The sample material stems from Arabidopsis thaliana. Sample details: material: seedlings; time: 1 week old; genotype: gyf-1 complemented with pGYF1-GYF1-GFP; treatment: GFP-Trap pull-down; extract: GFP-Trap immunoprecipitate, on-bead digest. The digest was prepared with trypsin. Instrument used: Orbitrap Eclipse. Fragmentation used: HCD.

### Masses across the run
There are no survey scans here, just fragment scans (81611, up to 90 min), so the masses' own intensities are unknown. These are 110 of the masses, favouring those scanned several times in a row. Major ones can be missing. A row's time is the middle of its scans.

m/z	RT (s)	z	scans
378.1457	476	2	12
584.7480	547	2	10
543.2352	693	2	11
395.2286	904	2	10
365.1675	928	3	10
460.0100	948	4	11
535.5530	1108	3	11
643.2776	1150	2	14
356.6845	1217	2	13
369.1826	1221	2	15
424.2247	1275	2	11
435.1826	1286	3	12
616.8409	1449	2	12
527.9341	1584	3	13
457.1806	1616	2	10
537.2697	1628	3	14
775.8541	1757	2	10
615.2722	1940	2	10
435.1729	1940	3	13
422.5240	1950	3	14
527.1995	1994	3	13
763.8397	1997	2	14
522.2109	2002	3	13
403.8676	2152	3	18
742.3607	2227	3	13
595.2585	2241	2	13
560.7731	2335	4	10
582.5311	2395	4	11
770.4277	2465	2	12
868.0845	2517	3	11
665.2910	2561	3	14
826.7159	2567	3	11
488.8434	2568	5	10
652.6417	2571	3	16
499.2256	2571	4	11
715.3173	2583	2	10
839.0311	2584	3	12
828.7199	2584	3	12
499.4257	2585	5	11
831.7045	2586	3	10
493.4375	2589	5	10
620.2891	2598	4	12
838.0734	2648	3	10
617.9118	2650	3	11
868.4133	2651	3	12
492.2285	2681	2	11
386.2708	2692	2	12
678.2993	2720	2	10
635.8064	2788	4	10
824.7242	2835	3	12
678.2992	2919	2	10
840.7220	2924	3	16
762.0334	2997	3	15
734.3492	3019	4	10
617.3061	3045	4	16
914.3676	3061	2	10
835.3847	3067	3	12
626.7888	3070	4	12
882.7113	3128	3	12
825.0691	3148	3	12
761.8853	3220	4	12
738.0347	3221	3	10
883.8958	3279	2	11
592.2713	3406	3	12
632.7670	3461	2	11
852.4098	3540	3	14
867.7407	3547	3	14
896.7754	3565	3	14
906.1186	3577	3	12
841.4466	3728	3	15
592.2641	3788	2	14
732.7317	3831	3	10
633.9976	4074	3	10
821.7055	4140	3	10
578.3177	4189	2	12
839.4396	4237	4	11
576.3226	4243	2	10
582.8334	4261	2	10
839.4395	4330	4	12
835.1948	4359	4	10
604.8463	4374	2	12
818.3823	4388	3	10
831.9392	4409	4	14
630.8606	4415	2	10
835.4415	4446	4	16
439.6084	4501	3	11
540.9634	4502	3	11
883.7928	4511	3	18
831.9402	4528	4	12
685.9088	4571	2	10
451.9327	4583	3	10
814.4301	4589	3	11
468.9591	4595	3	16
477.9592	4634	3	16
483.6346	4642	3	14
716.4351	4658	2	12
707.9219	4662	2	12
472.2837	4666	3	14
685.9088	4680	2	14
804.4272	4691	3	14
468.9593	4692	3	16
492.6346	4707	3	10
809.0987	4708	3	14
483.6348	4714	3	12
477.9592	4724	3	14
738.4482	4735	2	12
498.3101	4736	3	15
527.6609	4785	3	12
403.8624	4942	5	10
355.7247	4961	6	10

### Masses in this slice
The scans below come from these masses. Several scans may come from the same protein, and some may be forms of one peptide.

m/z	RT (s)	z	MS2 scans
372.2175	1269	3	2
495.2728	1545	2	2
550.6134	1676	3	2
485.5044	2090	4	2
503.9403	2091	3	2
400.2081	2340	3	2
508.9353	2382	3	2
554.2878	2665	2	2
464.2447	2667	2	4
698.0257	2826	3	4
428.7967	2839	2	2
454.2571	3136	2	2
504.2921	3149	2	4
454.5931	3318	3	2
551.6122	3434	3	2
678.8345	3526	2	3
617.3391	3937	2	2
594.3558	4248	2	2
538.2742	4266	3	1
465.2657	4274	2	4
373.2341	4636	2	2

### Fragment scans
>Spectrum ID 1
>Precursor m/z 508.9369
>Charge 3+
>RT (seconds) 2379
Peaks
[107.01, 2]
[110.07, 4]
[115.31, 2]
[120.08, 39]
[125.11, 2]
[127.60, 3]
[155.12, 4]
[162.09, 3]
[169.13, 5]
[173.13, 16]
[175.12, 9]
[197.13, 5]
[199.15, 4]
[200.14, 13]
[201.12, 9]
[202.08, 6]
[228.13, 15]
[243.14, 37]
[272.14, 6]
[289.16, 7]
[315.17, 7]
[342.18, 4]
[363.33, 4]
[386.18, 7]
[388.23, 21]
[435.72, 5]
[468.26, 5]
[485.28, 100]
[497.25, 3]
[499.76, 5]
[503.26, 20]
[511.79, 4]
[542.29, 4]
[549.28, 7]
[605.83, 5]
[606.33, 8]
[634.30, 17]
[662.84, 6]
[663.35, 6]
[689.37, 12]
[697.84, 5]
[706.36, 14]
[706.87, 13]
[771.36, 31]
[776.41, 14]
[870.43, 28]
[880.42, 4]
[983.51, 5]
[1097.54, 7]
Annotation: 175.12 y1 +R, 503.26 y5, 634.30 y6 +M, 771.36 y7 +H, 386.18 y7²⁺, 870.43 y8 +V, 435.72 y8²⁺, 983.51 y9 +I, 1097.54 y10 +N, 549.28 y10²⁺, 605.83 y11²⁺ +L, 662.84 y12²⁺ +N, 706.36 y13²⁺ +S, 201.12 b2 +LS, 315.17 b3 +N, 542.29 b5 +LN, 342.18 y3-NH3, 697.84 y13-NH3²⁺, 173.13 a2, 110.07 imm. H, 663.35 y12²⁺ isotope
Proposed peptides:
#1 LSNLNIVHMGSSPR, probability 0.99
Source protein: hypothetical protein (AT9943_LOCUS18608, A0A7G2FD53)

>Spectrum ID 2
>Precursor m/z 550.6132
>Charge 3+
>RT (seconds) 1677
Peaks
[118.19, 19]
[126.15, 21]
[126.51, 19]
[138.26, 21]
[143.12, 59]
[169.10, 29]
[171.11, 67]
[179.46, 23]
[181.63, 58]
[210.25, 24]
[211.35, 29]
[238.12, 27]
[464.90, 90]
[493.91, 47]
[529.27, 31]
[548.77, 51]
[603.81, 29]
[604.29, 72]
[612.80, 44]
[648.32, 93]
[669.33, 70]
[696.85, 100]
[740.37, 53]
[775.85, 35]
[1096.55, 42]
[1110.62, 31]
Annotation: 669.33 y5, 1096.55 y9, 548.77 y9²⁺, 612.80 y10²⁺ +Q, 648.32 y11²⁺ +A, 696.85 y12²⁺ +P, 464.90 y12³⁺, 740.37 y13²⁺ +S, 493.91 y13³⁺, 171.11 b2 +VA, 604.29 y10-NH3²⁺, 143.12 a2, 169.10 PA internal
Proposed peptides:
#1 VASPAQAQEVHDELR, probability 0.90
Source protein: Triosephosphate isomerase, cytosolic (CTIMC, P48491)

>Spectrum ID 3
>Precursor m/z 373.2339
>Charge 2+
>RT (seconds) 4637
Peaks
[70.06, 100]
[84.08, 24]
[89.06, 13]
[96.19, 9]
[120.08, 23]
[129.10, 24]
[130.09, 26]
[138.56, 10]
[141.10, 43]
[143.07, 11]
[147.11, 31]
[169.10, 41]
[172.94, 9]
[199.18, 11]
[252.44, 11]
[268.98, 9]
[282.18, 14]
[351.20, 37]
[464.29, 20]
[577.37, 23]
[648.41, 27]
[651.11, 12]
Annotation: 147.11 y1 +K, 351.20 y3 +GF, 464.29 y4 +L, 577.37 y5 +L, 169.10 b2 +AP, 282.18 b3 +L, 129.10 y1-H2O, 130.09 y1-NH3, 141.10 a2, 70.06 imm. P, 84.08 imm. K-NH3, 120.08 imm. F
Proposed peptides:
#1 APLLGFK, probability 0.95
Source protein: E3 ubiquitin-protein ligase UPL7 (UPL7, Q9SCQ2)

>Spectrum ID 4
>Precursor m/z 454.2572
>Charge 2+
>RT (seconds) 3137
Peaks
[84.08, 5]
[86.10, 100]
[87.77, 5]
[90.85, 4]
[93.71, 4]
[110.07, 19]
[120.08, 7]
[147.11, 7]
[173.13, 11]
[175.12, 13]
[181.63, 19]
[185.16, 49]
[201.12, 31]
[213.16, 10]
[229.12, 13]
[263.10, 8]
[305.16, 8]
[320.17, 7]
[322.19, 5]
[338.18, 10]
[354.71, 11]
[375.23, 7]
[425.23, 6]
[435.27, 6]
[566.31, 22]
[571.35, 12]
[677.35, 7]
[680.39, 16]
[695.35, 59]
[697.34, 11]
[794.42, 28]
Annotation: 175.12 y1 +R, 322.19 y2 +F, 435.27 y3 +L, 566.31 y4 +M, 695.35 y5 +E, 794.42 y6 +V, 213.16 b2 +IV, 305.16 y2-NH3, 677.35 y5-H2O, 185.16 a2, 201.12 VE-CO internal, 229.12 VE internal, 86.10 imm. L/I, 120.08 imm. F
Proposed peptides:
#1 IVEMLFR, probability 0.99
Source protein: Autophagy-related protein 18c (ATG18C, Q8GYD7) (or a close relative)

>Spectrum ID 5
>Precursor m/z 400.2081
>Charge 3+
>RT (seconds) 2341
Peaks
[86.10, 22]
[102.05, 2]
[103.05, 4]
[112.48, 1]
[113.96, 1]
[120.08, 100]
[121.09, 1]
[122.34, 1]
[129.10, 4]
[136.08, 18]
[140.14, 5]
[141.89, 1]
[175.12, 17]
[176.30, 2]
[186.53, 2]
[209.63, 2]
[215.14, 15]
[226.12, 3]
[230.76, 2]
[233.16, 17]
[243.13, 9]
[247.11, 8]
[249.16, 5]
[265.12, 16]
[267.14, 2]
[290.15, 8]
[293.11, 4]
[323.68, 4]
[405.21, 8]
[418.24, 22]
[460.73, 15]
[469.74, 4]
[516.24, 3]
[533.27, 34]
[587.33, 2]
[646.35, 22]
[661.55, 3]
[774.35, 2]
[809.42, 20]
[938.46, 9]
Annotation: 175.12 y1 +R, 290.15 y2 +D, 418.24 y3 +K, 209.63 y3²⁺, 533.27 y4 +D, 267.14 y4²⁺, 646.35 y5 +L, 323.68 y5²⁺, 809.42 y6 +Y, 405.21 y6²⁺, 938.46 y7 +E, 469.74 y7²⁺, 516.24 y4-NH3, 460.73 y7-H2O²⁺, 233.16 a2, 215.14 LE-CO internal, 243.13 LE internal, 265.12 EY-CO internal, 293.11 EY internal, 86.10 imm. L/I, 102.05 imm. E, 120.08 imm. F, 136.08 imm. Y
Proposed peptides:
#1 FLEYLDKDR, probability 0.99
Source protein: ATP-dependent zinc metalloprotease FTSH 2, chloroplastic (FTSH2, O80860)

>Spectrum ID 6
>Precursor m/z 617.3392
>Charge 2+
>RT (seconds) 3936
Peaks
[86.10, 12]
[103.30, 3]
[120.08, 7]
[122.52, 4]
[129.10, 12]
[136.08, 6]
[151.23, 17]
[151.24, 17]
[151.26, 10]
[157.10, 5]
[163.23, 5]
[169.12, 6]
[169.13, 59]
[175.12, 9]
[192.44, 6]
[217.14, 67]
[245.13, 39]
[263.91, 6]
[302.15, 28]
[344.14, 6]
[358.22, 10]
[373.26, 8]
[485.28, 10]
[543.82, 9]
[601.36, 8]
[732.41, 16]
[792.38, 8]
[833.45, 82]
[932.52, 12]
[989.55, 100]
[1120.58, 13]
Annotation: 175.12 y1 +R, 601.36 y5, 732.41 y6 +M, 833.45 y7 +T, 932.52 y8 +V, 989.55 y9 +G, 1120.58 y10 +M, 245.13 b2 +LM, 302.15 b3 +G, 217.14 a2, 129.10 GV-CO internal, 157.10 GV internal, 86.10 imm. L/I
Proposed peptides:
#1 LMGVTMLDVVR, probability 0.99
Source protein: Malate dehydrogenase 1, peroxisomal (PMDH1, O82399)

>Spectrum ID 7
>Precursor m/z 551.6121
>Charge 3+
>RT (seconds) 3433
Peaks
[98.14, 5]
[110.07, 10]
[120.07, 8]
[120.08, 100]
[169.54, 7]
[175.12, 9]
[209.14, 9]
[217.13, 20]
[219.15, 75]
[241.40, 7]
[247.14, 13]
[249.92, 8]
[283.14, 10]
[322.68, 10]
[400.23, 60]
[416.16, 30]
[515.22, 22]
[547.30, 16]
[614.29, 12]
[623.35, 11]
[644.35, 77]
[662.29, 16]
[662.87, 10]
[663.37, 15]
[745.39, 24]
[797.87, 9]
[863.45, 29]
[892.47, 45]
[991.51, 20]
Annotation: 175.12 y1 +R, 400.23 y3 +PQ, 547.30 y4 +F, 644.35 y5 +P, 322.68 y5²⁺, 892.47 y7 +FT, 247.14 b2 +FV, 662.29 b5 +YDH, 219.15 a2, 416.16 YDH internal, 515.22 VYDH internal, 110.07 imm. H, 120.08 imm. F
Proposed peptides:
#1 FVYDHVFTPFPQR, probability 0.99
Source protein: hypothetical protein (AT9943_LOCUS21871, A0A7G2FF88)

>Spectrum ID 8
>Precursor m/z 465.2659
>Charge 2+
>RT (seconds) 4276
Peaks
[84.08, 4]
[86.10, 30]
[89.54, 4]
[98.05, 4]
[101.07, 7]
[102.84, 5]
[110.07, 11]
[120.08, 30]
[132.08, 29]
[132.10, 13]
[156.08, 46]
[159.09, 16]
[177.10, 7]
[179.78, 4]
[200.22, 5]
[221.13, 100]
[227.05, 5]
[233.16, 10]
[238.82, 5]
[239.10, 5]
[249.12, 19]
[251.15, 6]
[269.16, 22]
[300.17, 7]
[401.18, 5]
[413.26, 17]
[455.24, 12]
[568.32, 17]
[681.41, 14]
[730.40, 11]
Annotation: 156.08 y1 +H, 269.16 y2 +L, 455.24 y3 +W, 568.32 y4 +L, 681.41 y5 +I, 249.12 b2 +TF, 251.15 y2-H2O, 221.13 a2, 300.17 LW internal, 413.26 ILW internal, 86.10 imm. L/I, 110.07 imm. H, 120.08 imm. F, 159.09 imm. W
Proposed peptides:
#1 TFILWLH, probability 0.99
Source protein: Probable carboxylesterase SOBER1-like (At4g22300, Q8GYK2) (or a close relative)

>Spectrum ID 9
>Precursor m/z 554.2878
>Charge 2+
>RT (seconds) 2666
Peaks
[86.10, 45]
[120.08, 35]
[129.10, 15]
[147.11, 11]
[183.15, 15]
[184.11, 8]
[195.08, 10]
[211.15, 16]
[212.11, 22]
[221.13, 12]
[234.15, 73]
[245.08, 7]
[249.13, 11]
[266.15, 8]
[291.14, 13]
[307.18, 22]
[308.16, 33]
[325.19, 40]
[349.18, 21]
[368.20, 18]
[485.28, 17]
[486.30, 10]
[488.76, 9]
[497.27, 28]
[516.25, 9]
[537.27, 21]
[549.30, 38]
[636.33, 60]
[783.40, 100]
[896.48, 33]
Annotation: 147.11 y1 +K, 234.15 y2 +S, 349.18 y3 +D, 549.30 y5 +SL, 636.33 y6 +S, 783.40 y7 +F, 896.48 y8 +L, 497.27 y9²⁺ +P, 212.11 b2 +NP, 325.19 b3 +L, 129.10 y1-H2O, 488.76 y9-NH3²⁺, 195.08 b2-NH3, 307.18 b3-H2O, 308.16 b3-NH3, 184.11 a2, 183.15 PL-CO internal, 211.15 PL internal, 86.10 imm. L/I, 120.08 imm. F
Proposed peptides:
#1 NPLFSSLDSK, probability 0.99
Source protein: D-2-hydroxyglutarate dehydrogenase, mitochondrial (D2HGDH, O23240)

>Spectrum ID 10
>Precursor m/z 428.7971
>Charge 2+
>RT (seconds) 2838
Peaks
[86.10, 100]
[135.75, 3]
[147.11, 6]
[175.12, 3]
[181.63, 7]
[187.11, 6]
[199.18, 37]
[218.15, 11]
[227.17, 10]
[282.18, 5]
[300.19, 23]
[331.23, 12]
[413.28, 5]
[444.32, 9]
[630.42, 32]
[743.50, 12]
Annotation: 147.11 y1 +K, 218.15 y2 +A, 331.23 y3 +L, 444.32 y4 +I, 630.42 y6 +SV, 743.50 y7 +L, 227.17 b2 +IL, 413.28 b4 +SV, 199.18 a2, 187.11 SV internal, 282.18 LSV-H2O internal, 300.19 LSV internal, 86.10 imm. L/I
Proposed peptides:
#1 ILSVILAK, probability 0.99
Source protein: hypothetical protein (AT9943_LOCUS170, A0A7G2DS10)

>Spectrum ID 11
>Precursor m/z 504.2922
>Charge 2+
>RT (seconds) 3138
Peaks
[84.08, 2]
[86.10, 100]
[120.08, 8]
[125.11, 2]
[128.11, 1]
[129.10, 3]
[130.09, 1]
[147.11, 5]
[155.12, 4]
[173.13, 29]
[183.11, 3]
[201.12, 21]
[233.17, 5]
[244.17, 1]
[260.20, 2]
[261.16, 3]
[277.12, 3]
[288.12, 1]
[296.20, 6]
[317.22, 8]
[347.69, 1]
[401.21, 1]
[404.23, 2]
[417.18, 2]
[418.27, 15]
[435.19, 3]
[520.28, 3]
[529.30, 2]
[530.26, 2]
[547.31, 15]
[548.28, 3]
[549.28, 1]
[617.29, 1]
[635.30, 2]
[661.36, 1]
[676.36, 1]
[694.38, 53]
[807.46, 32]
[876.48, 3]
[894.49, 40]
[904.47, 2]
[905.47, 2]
Annotation: 147.11 y1 +K, 260.20 y2 +I, 317.22 y3 +G, 418.27 y4 +T, 547.31 y5 +E, 694.38 y6 +F, 347.69 y6²⁺, 807.46 y7 +I, 404.23 y7²⁺, 894.49 y8 +S, 201.12 b2 +LS, 129.10 y1-H2O, 130.09 y1-NH3, 529.30 y5-H2O, 676.36 y6-H2O, 876.48 y8-H2O, 183.11 b2-H2O, 296.20 b3-H2O, 173.13 a2, 233.17 IF-CO internal, 261.16 IF internal, 277.12 FE internal, 288.12 ETG internal, 435.19 FETG internal, 84.08 imm. K-NH3, 86.10 imm. L/I, 120.08 imm. F
Proposed peptides:
#1 LSIFETGIK, probability 0.99
Source protein: ATP synthase subunit beta, chloroplastic (atpB, P19366)

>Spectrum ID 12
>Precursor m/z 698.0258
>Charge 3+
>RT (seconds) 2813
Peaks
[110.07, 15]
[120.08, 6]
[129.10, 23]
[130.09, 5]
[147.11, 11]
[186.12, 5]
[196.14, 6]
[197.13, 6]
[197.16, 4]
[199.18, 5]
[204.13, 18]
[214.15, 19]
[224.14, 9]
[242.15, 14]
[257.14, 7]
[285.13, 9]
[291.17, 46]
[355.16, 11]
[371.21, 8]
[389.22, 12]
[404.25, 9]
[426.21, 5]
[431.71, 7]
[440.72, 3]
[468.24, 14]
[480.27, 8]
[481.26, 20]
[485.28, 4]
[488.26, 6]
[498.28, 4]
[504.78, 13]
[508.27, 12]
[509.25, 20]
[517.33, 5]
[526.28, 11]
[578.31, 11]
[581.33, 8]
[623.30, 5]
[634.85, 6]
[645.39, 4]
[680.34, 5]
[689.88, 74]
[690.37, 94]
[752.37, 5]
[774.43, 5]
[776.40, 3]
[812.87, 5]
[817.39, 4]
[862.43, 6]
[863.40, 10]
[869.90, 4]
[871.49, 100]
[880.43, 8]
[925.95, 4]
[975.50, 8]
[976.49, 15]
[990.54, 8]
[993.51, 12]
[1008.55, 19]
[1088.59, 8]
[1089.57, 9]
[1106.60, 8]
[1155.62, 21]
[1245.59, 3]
Annotation: 147.11 y1 +K, 204.13 y2 +G, 291.17 y3 +S, 623.30 y7, 680.34 y8 +G, 817.39 y9 +H, 1245.59 y14, 812.87 y17²⁺ +DTY, 925.95 y19²⁺ +II, 129.10 y1-H2O, 130.09 y1-NH3, 186.12 y2-H2O, 110.07 imm. H, 120.08 imm. F
Proposed peptides:
#1 KIIIDTYGGWGAHGGGAFSGK, probability 0.90
Source protein: S-adenosylmethionine synthase 3 (METK3, Q9SJL8) (or a close relative)
Looks chimeric with: QLFHPEQLISGK (2+), giving 242.15 b2, 389.22 b3, 404.25 y4, 517.33 y5, 526.28 b4, 645.39 y6, 752.37 b6, 774.43 y7, 871.49 y8, 880.43 b7, 993.51 b8, 1008.55 y9, 1106.60 b9, 1155.62 y10

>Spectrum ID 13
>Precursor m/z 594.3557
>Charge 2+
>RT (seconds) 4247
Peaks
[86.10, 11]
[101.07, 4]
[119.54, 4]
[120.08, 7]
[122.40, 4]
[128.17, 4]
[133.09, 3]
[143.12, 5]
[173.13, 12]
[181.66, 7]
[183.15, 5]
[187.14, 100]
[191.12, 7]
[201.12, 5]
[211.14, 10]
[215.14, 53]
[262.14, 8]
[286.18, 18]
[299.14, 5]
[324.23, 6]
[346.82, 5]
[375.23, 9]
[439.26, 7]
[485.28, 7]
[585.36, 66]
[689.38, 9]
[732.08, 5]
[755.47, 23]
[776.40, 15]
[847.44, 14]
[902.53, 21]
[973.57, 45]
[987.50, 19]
Annotation: 262.14 y2 +DK, 375.23 y3 +I, 585.36 y5 +PI, 755.47 y7 +GI, 902.53 y8 +F, 973.57 y9 +A, 215.14 b2 +TL, 286.18 b3 +A, 187.14 a2, 183.15 IP-CO internal, 211.14 IP internal, 324.23 IPI internal, 439.26 PIID internal, 86.10 imm. L/I, 120.08 imm. F
Proposed peptides:
#1 TLAFGIPIIDK, probability 0.99
Source protein: DEAD-box ATP-dependent RNA helicase 53, mitochondrial (RH53, Q9LUW5) (or a close relative)

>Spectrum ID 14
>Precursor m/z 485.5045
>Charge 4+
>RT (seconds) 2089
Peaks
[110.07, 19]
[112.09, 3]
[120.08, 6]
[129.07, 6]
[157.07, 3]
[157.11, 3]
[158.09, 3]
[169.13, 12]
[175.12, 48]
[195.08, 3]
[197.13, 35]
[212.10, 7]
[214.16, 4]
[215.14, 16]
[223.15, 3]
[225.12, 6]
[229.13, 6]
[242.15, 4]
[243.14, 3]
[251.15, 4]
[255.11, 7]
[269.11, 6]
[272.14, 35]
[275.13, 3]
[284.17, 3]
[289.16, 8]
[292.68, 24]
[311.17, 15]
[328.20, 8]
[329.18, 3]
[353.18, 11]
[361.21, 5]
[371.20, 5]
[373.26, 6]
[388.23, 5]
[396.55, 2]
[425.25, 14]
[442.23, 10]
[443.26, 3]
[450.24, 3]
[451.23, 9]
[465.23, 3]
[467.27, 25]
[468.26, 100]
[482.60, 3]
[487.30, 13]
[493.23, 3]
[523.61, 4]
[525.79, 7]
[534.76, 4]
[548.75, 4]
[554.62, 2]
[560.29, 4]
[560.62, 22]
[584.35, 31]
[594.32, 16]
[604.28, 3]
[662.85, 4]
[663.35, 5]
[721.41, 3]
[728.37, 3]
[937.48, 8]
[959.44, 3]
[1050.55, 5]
Annotation: 175.12 y1 +R, 373.26 y3 +VV, 487.30 y4 +N, 584.35 y5 +P, 292.68 y5²⁺, 721.41 y6 +H, 361.21 y6²⁺, 937.48 y8 +SE, 525.79 y9²⁺ +L, 594.32 y10²⁺ +H, 396.55 y10³⁺, 662.85 y11²⁺ +H, 442.23 y11³⁺, 728.37 y12²⁺ +M, 523.61 y13³⁺ +I, 157.11 y1-H2O, 158.09 y1-NH3, 284.17 y5-NH3²⁺, 225.12 b2-H2O, 353.18 b3-H2O, 215.14 a2, 311.17 PNV internal, 110.07 imm. H, 112.09 imm. R-NH3, 663.35 y11²⁺ isotope
Proposed peptides:
#1 EIQIMHHLSEHPNVVR, probability 0.99
Source protein: Calcium-dependent protein kinase 4 (CPK4, Q38869) (or a close relative)

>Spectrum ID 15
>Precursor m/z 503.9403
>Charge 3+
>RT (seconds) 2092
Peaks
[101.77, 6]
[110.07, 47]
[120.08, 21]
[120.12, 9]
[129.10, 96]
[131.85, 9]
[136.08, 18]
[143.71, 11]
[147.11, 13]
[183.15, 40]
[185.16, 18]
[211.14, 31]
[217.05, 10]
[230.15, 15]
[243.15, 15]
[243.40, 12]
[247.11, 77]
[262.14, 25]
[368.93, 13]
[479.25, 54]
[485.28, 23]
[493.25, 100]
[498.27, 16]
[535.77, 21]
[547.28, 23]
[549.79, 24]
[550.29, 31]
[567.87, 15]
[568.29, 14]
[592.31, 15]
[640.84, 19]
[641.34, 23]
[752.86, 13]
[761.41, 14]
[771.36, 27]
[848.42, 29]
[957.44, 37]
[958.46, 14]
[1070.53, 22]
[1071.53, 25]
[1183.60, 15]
Annotation: 147.11 y1 +K, 262.14 y2 +D, 547.28 y5 +GID, 771.36 y7 +SH, 957.44 y8 +W, 1070.53 y9 +L, 535.77 y9²⁺, 1183.60 y10 +I, 592.31 y10²⁺, 640.84 y11²⁺ +P, 230.15 b2 +KT, 129.10 y1-H2O, 498.27 prec-NH3³⁺, 110.07 imm. H, 641.34 y11²⁺ isotope, 1071.53 y9 isotope
Proposed peptides:
#1 KTPILWSHGIDDK, probability 0.99
Source protein: Probable carboxylesterase SOBER1-like (At4g22300, Q8GYK2)

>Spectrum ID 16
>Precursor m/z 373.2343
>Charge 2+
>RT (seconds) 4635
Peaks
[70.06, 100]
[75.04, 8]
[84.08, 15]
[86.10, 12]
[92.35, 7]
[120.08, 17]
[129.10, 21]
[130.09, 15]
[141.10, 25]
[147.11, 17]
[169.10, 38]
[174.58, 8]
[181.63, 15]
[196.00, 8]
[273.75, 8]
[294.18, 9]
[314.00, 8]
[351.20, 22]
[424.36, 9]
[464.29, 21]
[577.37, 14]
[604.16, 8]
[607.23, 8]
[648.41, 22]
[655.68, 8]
The same precursor as scan 3 and at about the same time. The peaks in common include that scan's b2, y1, y3, y4 and y5.
Annotation: 147.11 y1 +K, 294.18 y2 +F, 351.20 y3 +G, 464.29 y4 +L, 577.37 y5 +L, 169.10 b2 +AP, 129.10 y1-H2O, 130.09 y1-NH3, 141.10 a2, 70.06 imm. P, 84.08 imm. K-NH3, 86.10 imm. L/I, 120.08 imm. F
Proposed peptides:
#1 APLLGFK, probability 0.99
Source protein: E3 ubiquitin-protein ligase UPL7 (UPL7, Q9SCQ2)

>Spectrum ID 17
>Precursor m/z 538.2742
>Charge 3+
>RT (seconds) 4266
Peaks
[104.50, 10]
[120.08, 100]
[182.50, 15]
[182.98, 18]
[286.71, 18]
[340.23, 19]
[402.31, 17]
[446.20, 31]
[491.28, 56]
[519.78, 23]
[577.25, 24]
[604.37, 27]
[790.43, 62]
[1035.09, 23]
Annotation: 491.28 y5, 604.37 y6 +I, 790.43 y8 +GE, 446.20 b4, 577.25 b5 +M, 120.08 imm. F
Proposed peptides:
#1 TNMVMVFGEITTAAK, probability 0.90
Source protein: S-adenosylmethionine synthase 3 (METK3, Q9SJL8)

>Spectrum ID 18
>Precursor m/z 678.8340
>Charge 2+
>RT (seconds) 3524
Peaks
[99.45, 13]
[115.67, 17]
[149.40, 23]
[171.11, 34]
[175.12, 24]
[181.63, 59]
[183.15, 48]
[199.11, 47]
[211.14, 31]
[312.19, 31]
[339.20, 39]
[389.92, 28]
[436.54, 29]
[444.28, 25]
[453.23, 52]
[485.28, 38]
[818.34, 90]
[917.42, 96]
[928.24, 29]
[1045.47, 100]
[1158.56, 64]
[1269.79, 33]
Annotation: 175.12 y1 +R, 453.23 y3 +FM, 818.34 y6 +YSD, 917.42 y7 +V, 1045.47 y8 +Q, 1158.56 y9 +I, 199.11 b2 +TP, 312.19 b3 +I, 171.11 a2, 183.15 PI-CO internal, 211.14 PI internal, 339.20 PIQ internal
Proposed peptides:
#1 TPIQVYSDFMR, probability 0.99
Source protein: Beta-amylase 3, chloroplastic (BAM3, O23553)

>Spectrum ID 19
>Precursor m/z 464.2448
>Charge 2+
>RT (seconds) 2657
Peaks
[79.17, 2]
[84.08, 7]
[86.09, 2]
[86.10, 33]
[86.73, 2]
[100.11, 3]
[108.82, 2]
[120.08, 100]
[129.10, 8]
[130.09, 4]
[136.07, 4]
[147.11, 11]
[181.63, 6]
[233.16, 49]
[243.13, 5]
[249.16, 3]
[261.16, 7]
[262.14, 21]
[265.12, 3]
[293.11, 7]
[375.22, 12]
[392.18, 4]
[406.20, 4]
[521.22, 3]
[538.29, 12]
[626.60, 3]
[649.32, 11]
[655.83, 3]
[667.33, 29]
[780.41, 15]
Relative to scan 5, this peptide measures about 271.13 Da lighter. Moved by the same mass: that scan's y3 to 147.11 (y1 here), y4 to 262.14 (y2 here), y5 to 375.22 (y3 here), y6 to 538.29 (y4 here), y7 to 667.33 (y5 here).
Annotation: 147.11 y1 +K, 262.14 y2 +D, 375.22 y3 +L, 538.29 y4 +Y, 667.33 y5 +E, 780.41 y6 +L, 261.16 b2 +FL, 129.10 y1-H2O, 130.09 y1-NH3, 649.32 y5-H2O, 233.16 a2, 243.13 LE internal, 265.12 EY-CO internal, 293.11 EY internal, 392.18 YLD internal, 406.20 LEY internal, 521.22 EYLD internal, 84.08 imm. K-NH3, 86.10 imm. L/I, 120.08 imm. F, 136.07 imm. Y
Proposed peptides:
#1 FLEYLDK, probability 0.99
Source protein: ATP-dependent zinc metalloprotease FTSH 2, chloroplastic (FTSH2, O80860) (or a close relative)

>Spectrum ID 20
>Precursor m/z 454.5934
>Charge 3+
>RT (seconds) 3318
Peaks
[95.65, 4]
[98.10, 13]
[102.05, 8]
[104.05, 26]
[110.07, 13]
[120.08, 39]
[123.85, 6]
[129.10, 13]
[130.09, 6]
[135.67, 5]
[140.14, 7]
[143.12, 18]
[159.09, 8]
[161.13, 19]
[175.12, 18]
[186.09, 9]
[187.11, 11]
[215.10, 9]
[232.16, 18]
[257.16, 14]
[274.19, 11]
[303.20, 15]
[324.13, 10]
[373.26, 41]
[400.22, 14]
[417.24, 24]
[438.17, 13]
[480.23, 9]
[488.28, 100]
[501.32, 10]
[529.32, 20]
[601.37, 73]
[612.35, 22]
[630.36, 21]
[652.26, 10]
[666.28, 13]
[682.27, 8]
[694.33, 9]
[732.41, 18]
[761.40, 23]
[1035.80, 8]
Against scan 6, the neutral mass is about 128.09 Da heavier. Recurring here: that scan's y1, y5 and y6.
Annotation: 175.12 y1 +R, 274.19 y2 +V, 373.26 y3 +V, 488.28 y4 +D, 601.37 y5 +L, 732.41 y6 +M, 529.32 b5, 630.36 b6 +T, 761.40 b7 +M, 257.16 y2-NH3, 612.35 b6-H2O, 501.32 a5, 187.11 DV-CO internal, 215.10 DV internal, 104.05 imm. M
Proposed peptides:
#1 KLMGVTMLDVVR, probability 0.99
Source protein: Malate dehydrogenase 1, peroxisomal (PMDH1, O82399)

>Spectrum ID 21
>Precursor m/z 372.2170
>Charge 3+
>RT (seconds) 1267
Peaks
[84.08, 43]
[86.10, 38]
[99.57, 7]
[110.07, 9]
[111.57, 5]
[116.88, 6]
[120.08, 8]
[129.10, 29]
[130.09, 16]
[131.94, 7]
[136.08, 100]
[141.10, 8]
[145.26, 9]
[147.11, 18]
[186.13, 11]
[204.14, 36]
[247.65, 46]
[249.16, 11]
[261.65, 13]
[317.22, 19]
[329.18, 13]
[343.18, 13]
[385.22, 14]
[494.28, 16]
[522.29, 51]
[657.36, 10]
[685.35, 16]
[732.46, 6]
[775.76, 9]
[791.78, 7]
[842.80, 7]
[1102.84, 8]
Annotation: 147.11 y1 +K, 204.14 y2 +G, 317.22 y3 +L, 385.22 b3 +LRD, 522.29 b4 +H, 261.65 b4²⁺, 685.35 b5 +Y, 343.18 b5²⁺, 129.10 y1-H2O, 130.09 y1-NH3, 186.13 y2-H2O, 84.08 imm. K-NH3, 86.10 imm. L/I, 110.07 imm. H, 136.08 imm. Y
Proposed peptides:
#1 LRDHYLLGK, probability 0.99
Source protein: Calcium-dependent protein kinase 4 (CPK4, Q38869) (or a close relative)

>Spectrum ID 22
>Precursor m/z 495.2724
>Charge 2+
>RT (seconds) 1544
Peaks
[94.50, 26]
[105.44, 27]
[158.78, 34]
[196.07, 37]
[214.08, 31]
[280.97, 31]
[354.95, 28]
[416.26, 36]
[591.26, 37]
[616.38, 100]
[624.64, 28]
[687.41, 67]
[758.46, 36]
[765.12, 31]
Annotation: 416.26 y3 +IQR, 616.38 y5 +SL, 687.41 y6 +A, 758.46 y7 +A, 214.08 b3-H2O
Proposed peptides:
#1 GSSAASLIQR, probability 0.90
Source protein: D-2-hydroxyglutarate dehydrogenase, mitochondrial (D2HGDH, O23240)

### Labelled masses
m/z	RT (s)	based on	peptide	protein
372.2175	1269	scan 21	LRDHYLLGK	CPK4 (or a close relative)
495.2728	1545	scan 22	GSSAASLIQR	D2HGDH
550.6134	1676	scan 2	VASPAQAQEVHDELR	CTIMC
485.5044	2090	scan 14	EIQIMHHLSEHPNVVR	CPK4 (or a close relative)
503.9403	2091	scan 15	KTPILWSHGIDDK	At4g22300
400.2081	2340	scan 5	FLEYLDKDR	FTSH2
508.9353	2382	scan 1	LSNLNIVHMGSSPR	hypothetical protein (A0A7G2FD53)
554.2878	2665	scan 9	NPLFSSLDSK	D2HGDH
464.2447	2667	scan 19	FLEYLDK	FTSH2 (or a close relative)
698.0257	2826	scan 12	KIIIDTYGGWGAHGGGAFSGK	METK3 (or a close relative)
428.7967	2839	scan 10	ILSVILAK	hypothetical protein (A0A7G2DS10)
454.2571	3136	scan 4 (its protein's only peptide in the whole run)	IVEMLFR	ATG18C (or a close relative) (rests on one peptide)
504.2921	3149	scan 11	LSIFETGIK	atpB
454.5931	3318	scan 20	KLMGVTMLDVVR	PMDH1
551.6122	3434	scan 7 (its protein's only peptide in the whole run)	FVYDHVFTPFPQR	hypothetical protein (A0A7G2FF88) (rests on one peptide)
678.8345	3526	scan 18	TPIQVYSDFMR	BAM3
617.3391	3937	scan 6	LMGVTMLDVVR	PMDH1
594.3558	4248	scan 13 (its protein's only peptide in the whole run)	TLAFGIPIIDK	RH53 (or a close relative) (rests on one peptide)
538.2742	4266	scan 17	TNMVMVFGEITTAAK	METK3
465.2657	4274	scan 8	TFILWLH	At4g22300 (or a close relative)
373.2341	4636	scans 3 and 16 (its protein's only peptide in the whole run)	APLLGFK	UPL7 (rests on one peptide)

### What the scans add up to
- Scans 5 and 19: 2 peptides of ATP-dependent zinc metalloprotease FTSH 2, chloroplastic (FTSH2, O80860). These scans cover residues 97-105 of its 695 residues. 1 of the peptides could also come from a close relative.
- Scans 6 and 20: 2 peptides of Malate dehydrogenase 1, peroxisomal (PMDH1, O82399). These scans cover residues 183-194 of its 354 residues.
- Scans 8 and 15: 2 peptides of Probable carboxylesterase SOBER1-like (At4g22300, Q8GYK2). These scans cover residues 49-55 and 194-206 of its 262 residues. 1 of the peptides could also come from a close relative.
- Scans 9 and 22: 2 peptides of D-2-hydroxyglutarate dehydrogenase, mitochondrial (D2HGDH, O23240). These scans cover residues 79-98 of its 559 residues.
- Scans 12 and 17: 2 peptides of S-adenosylmethionine synthase 3 (METK3, Q9SJL8). These scans cover residues 48-62 and 253-273 of its 390 residues. 1 of the peptides could also come from a close relative.
- Scans 14 and 21: 2 peptides of Calcium-dependent protein kinase 4 (CPK4, Q38869). These scans cover residues 21-29 and 73-88 of its 501 residues. Each could also come from a close relative.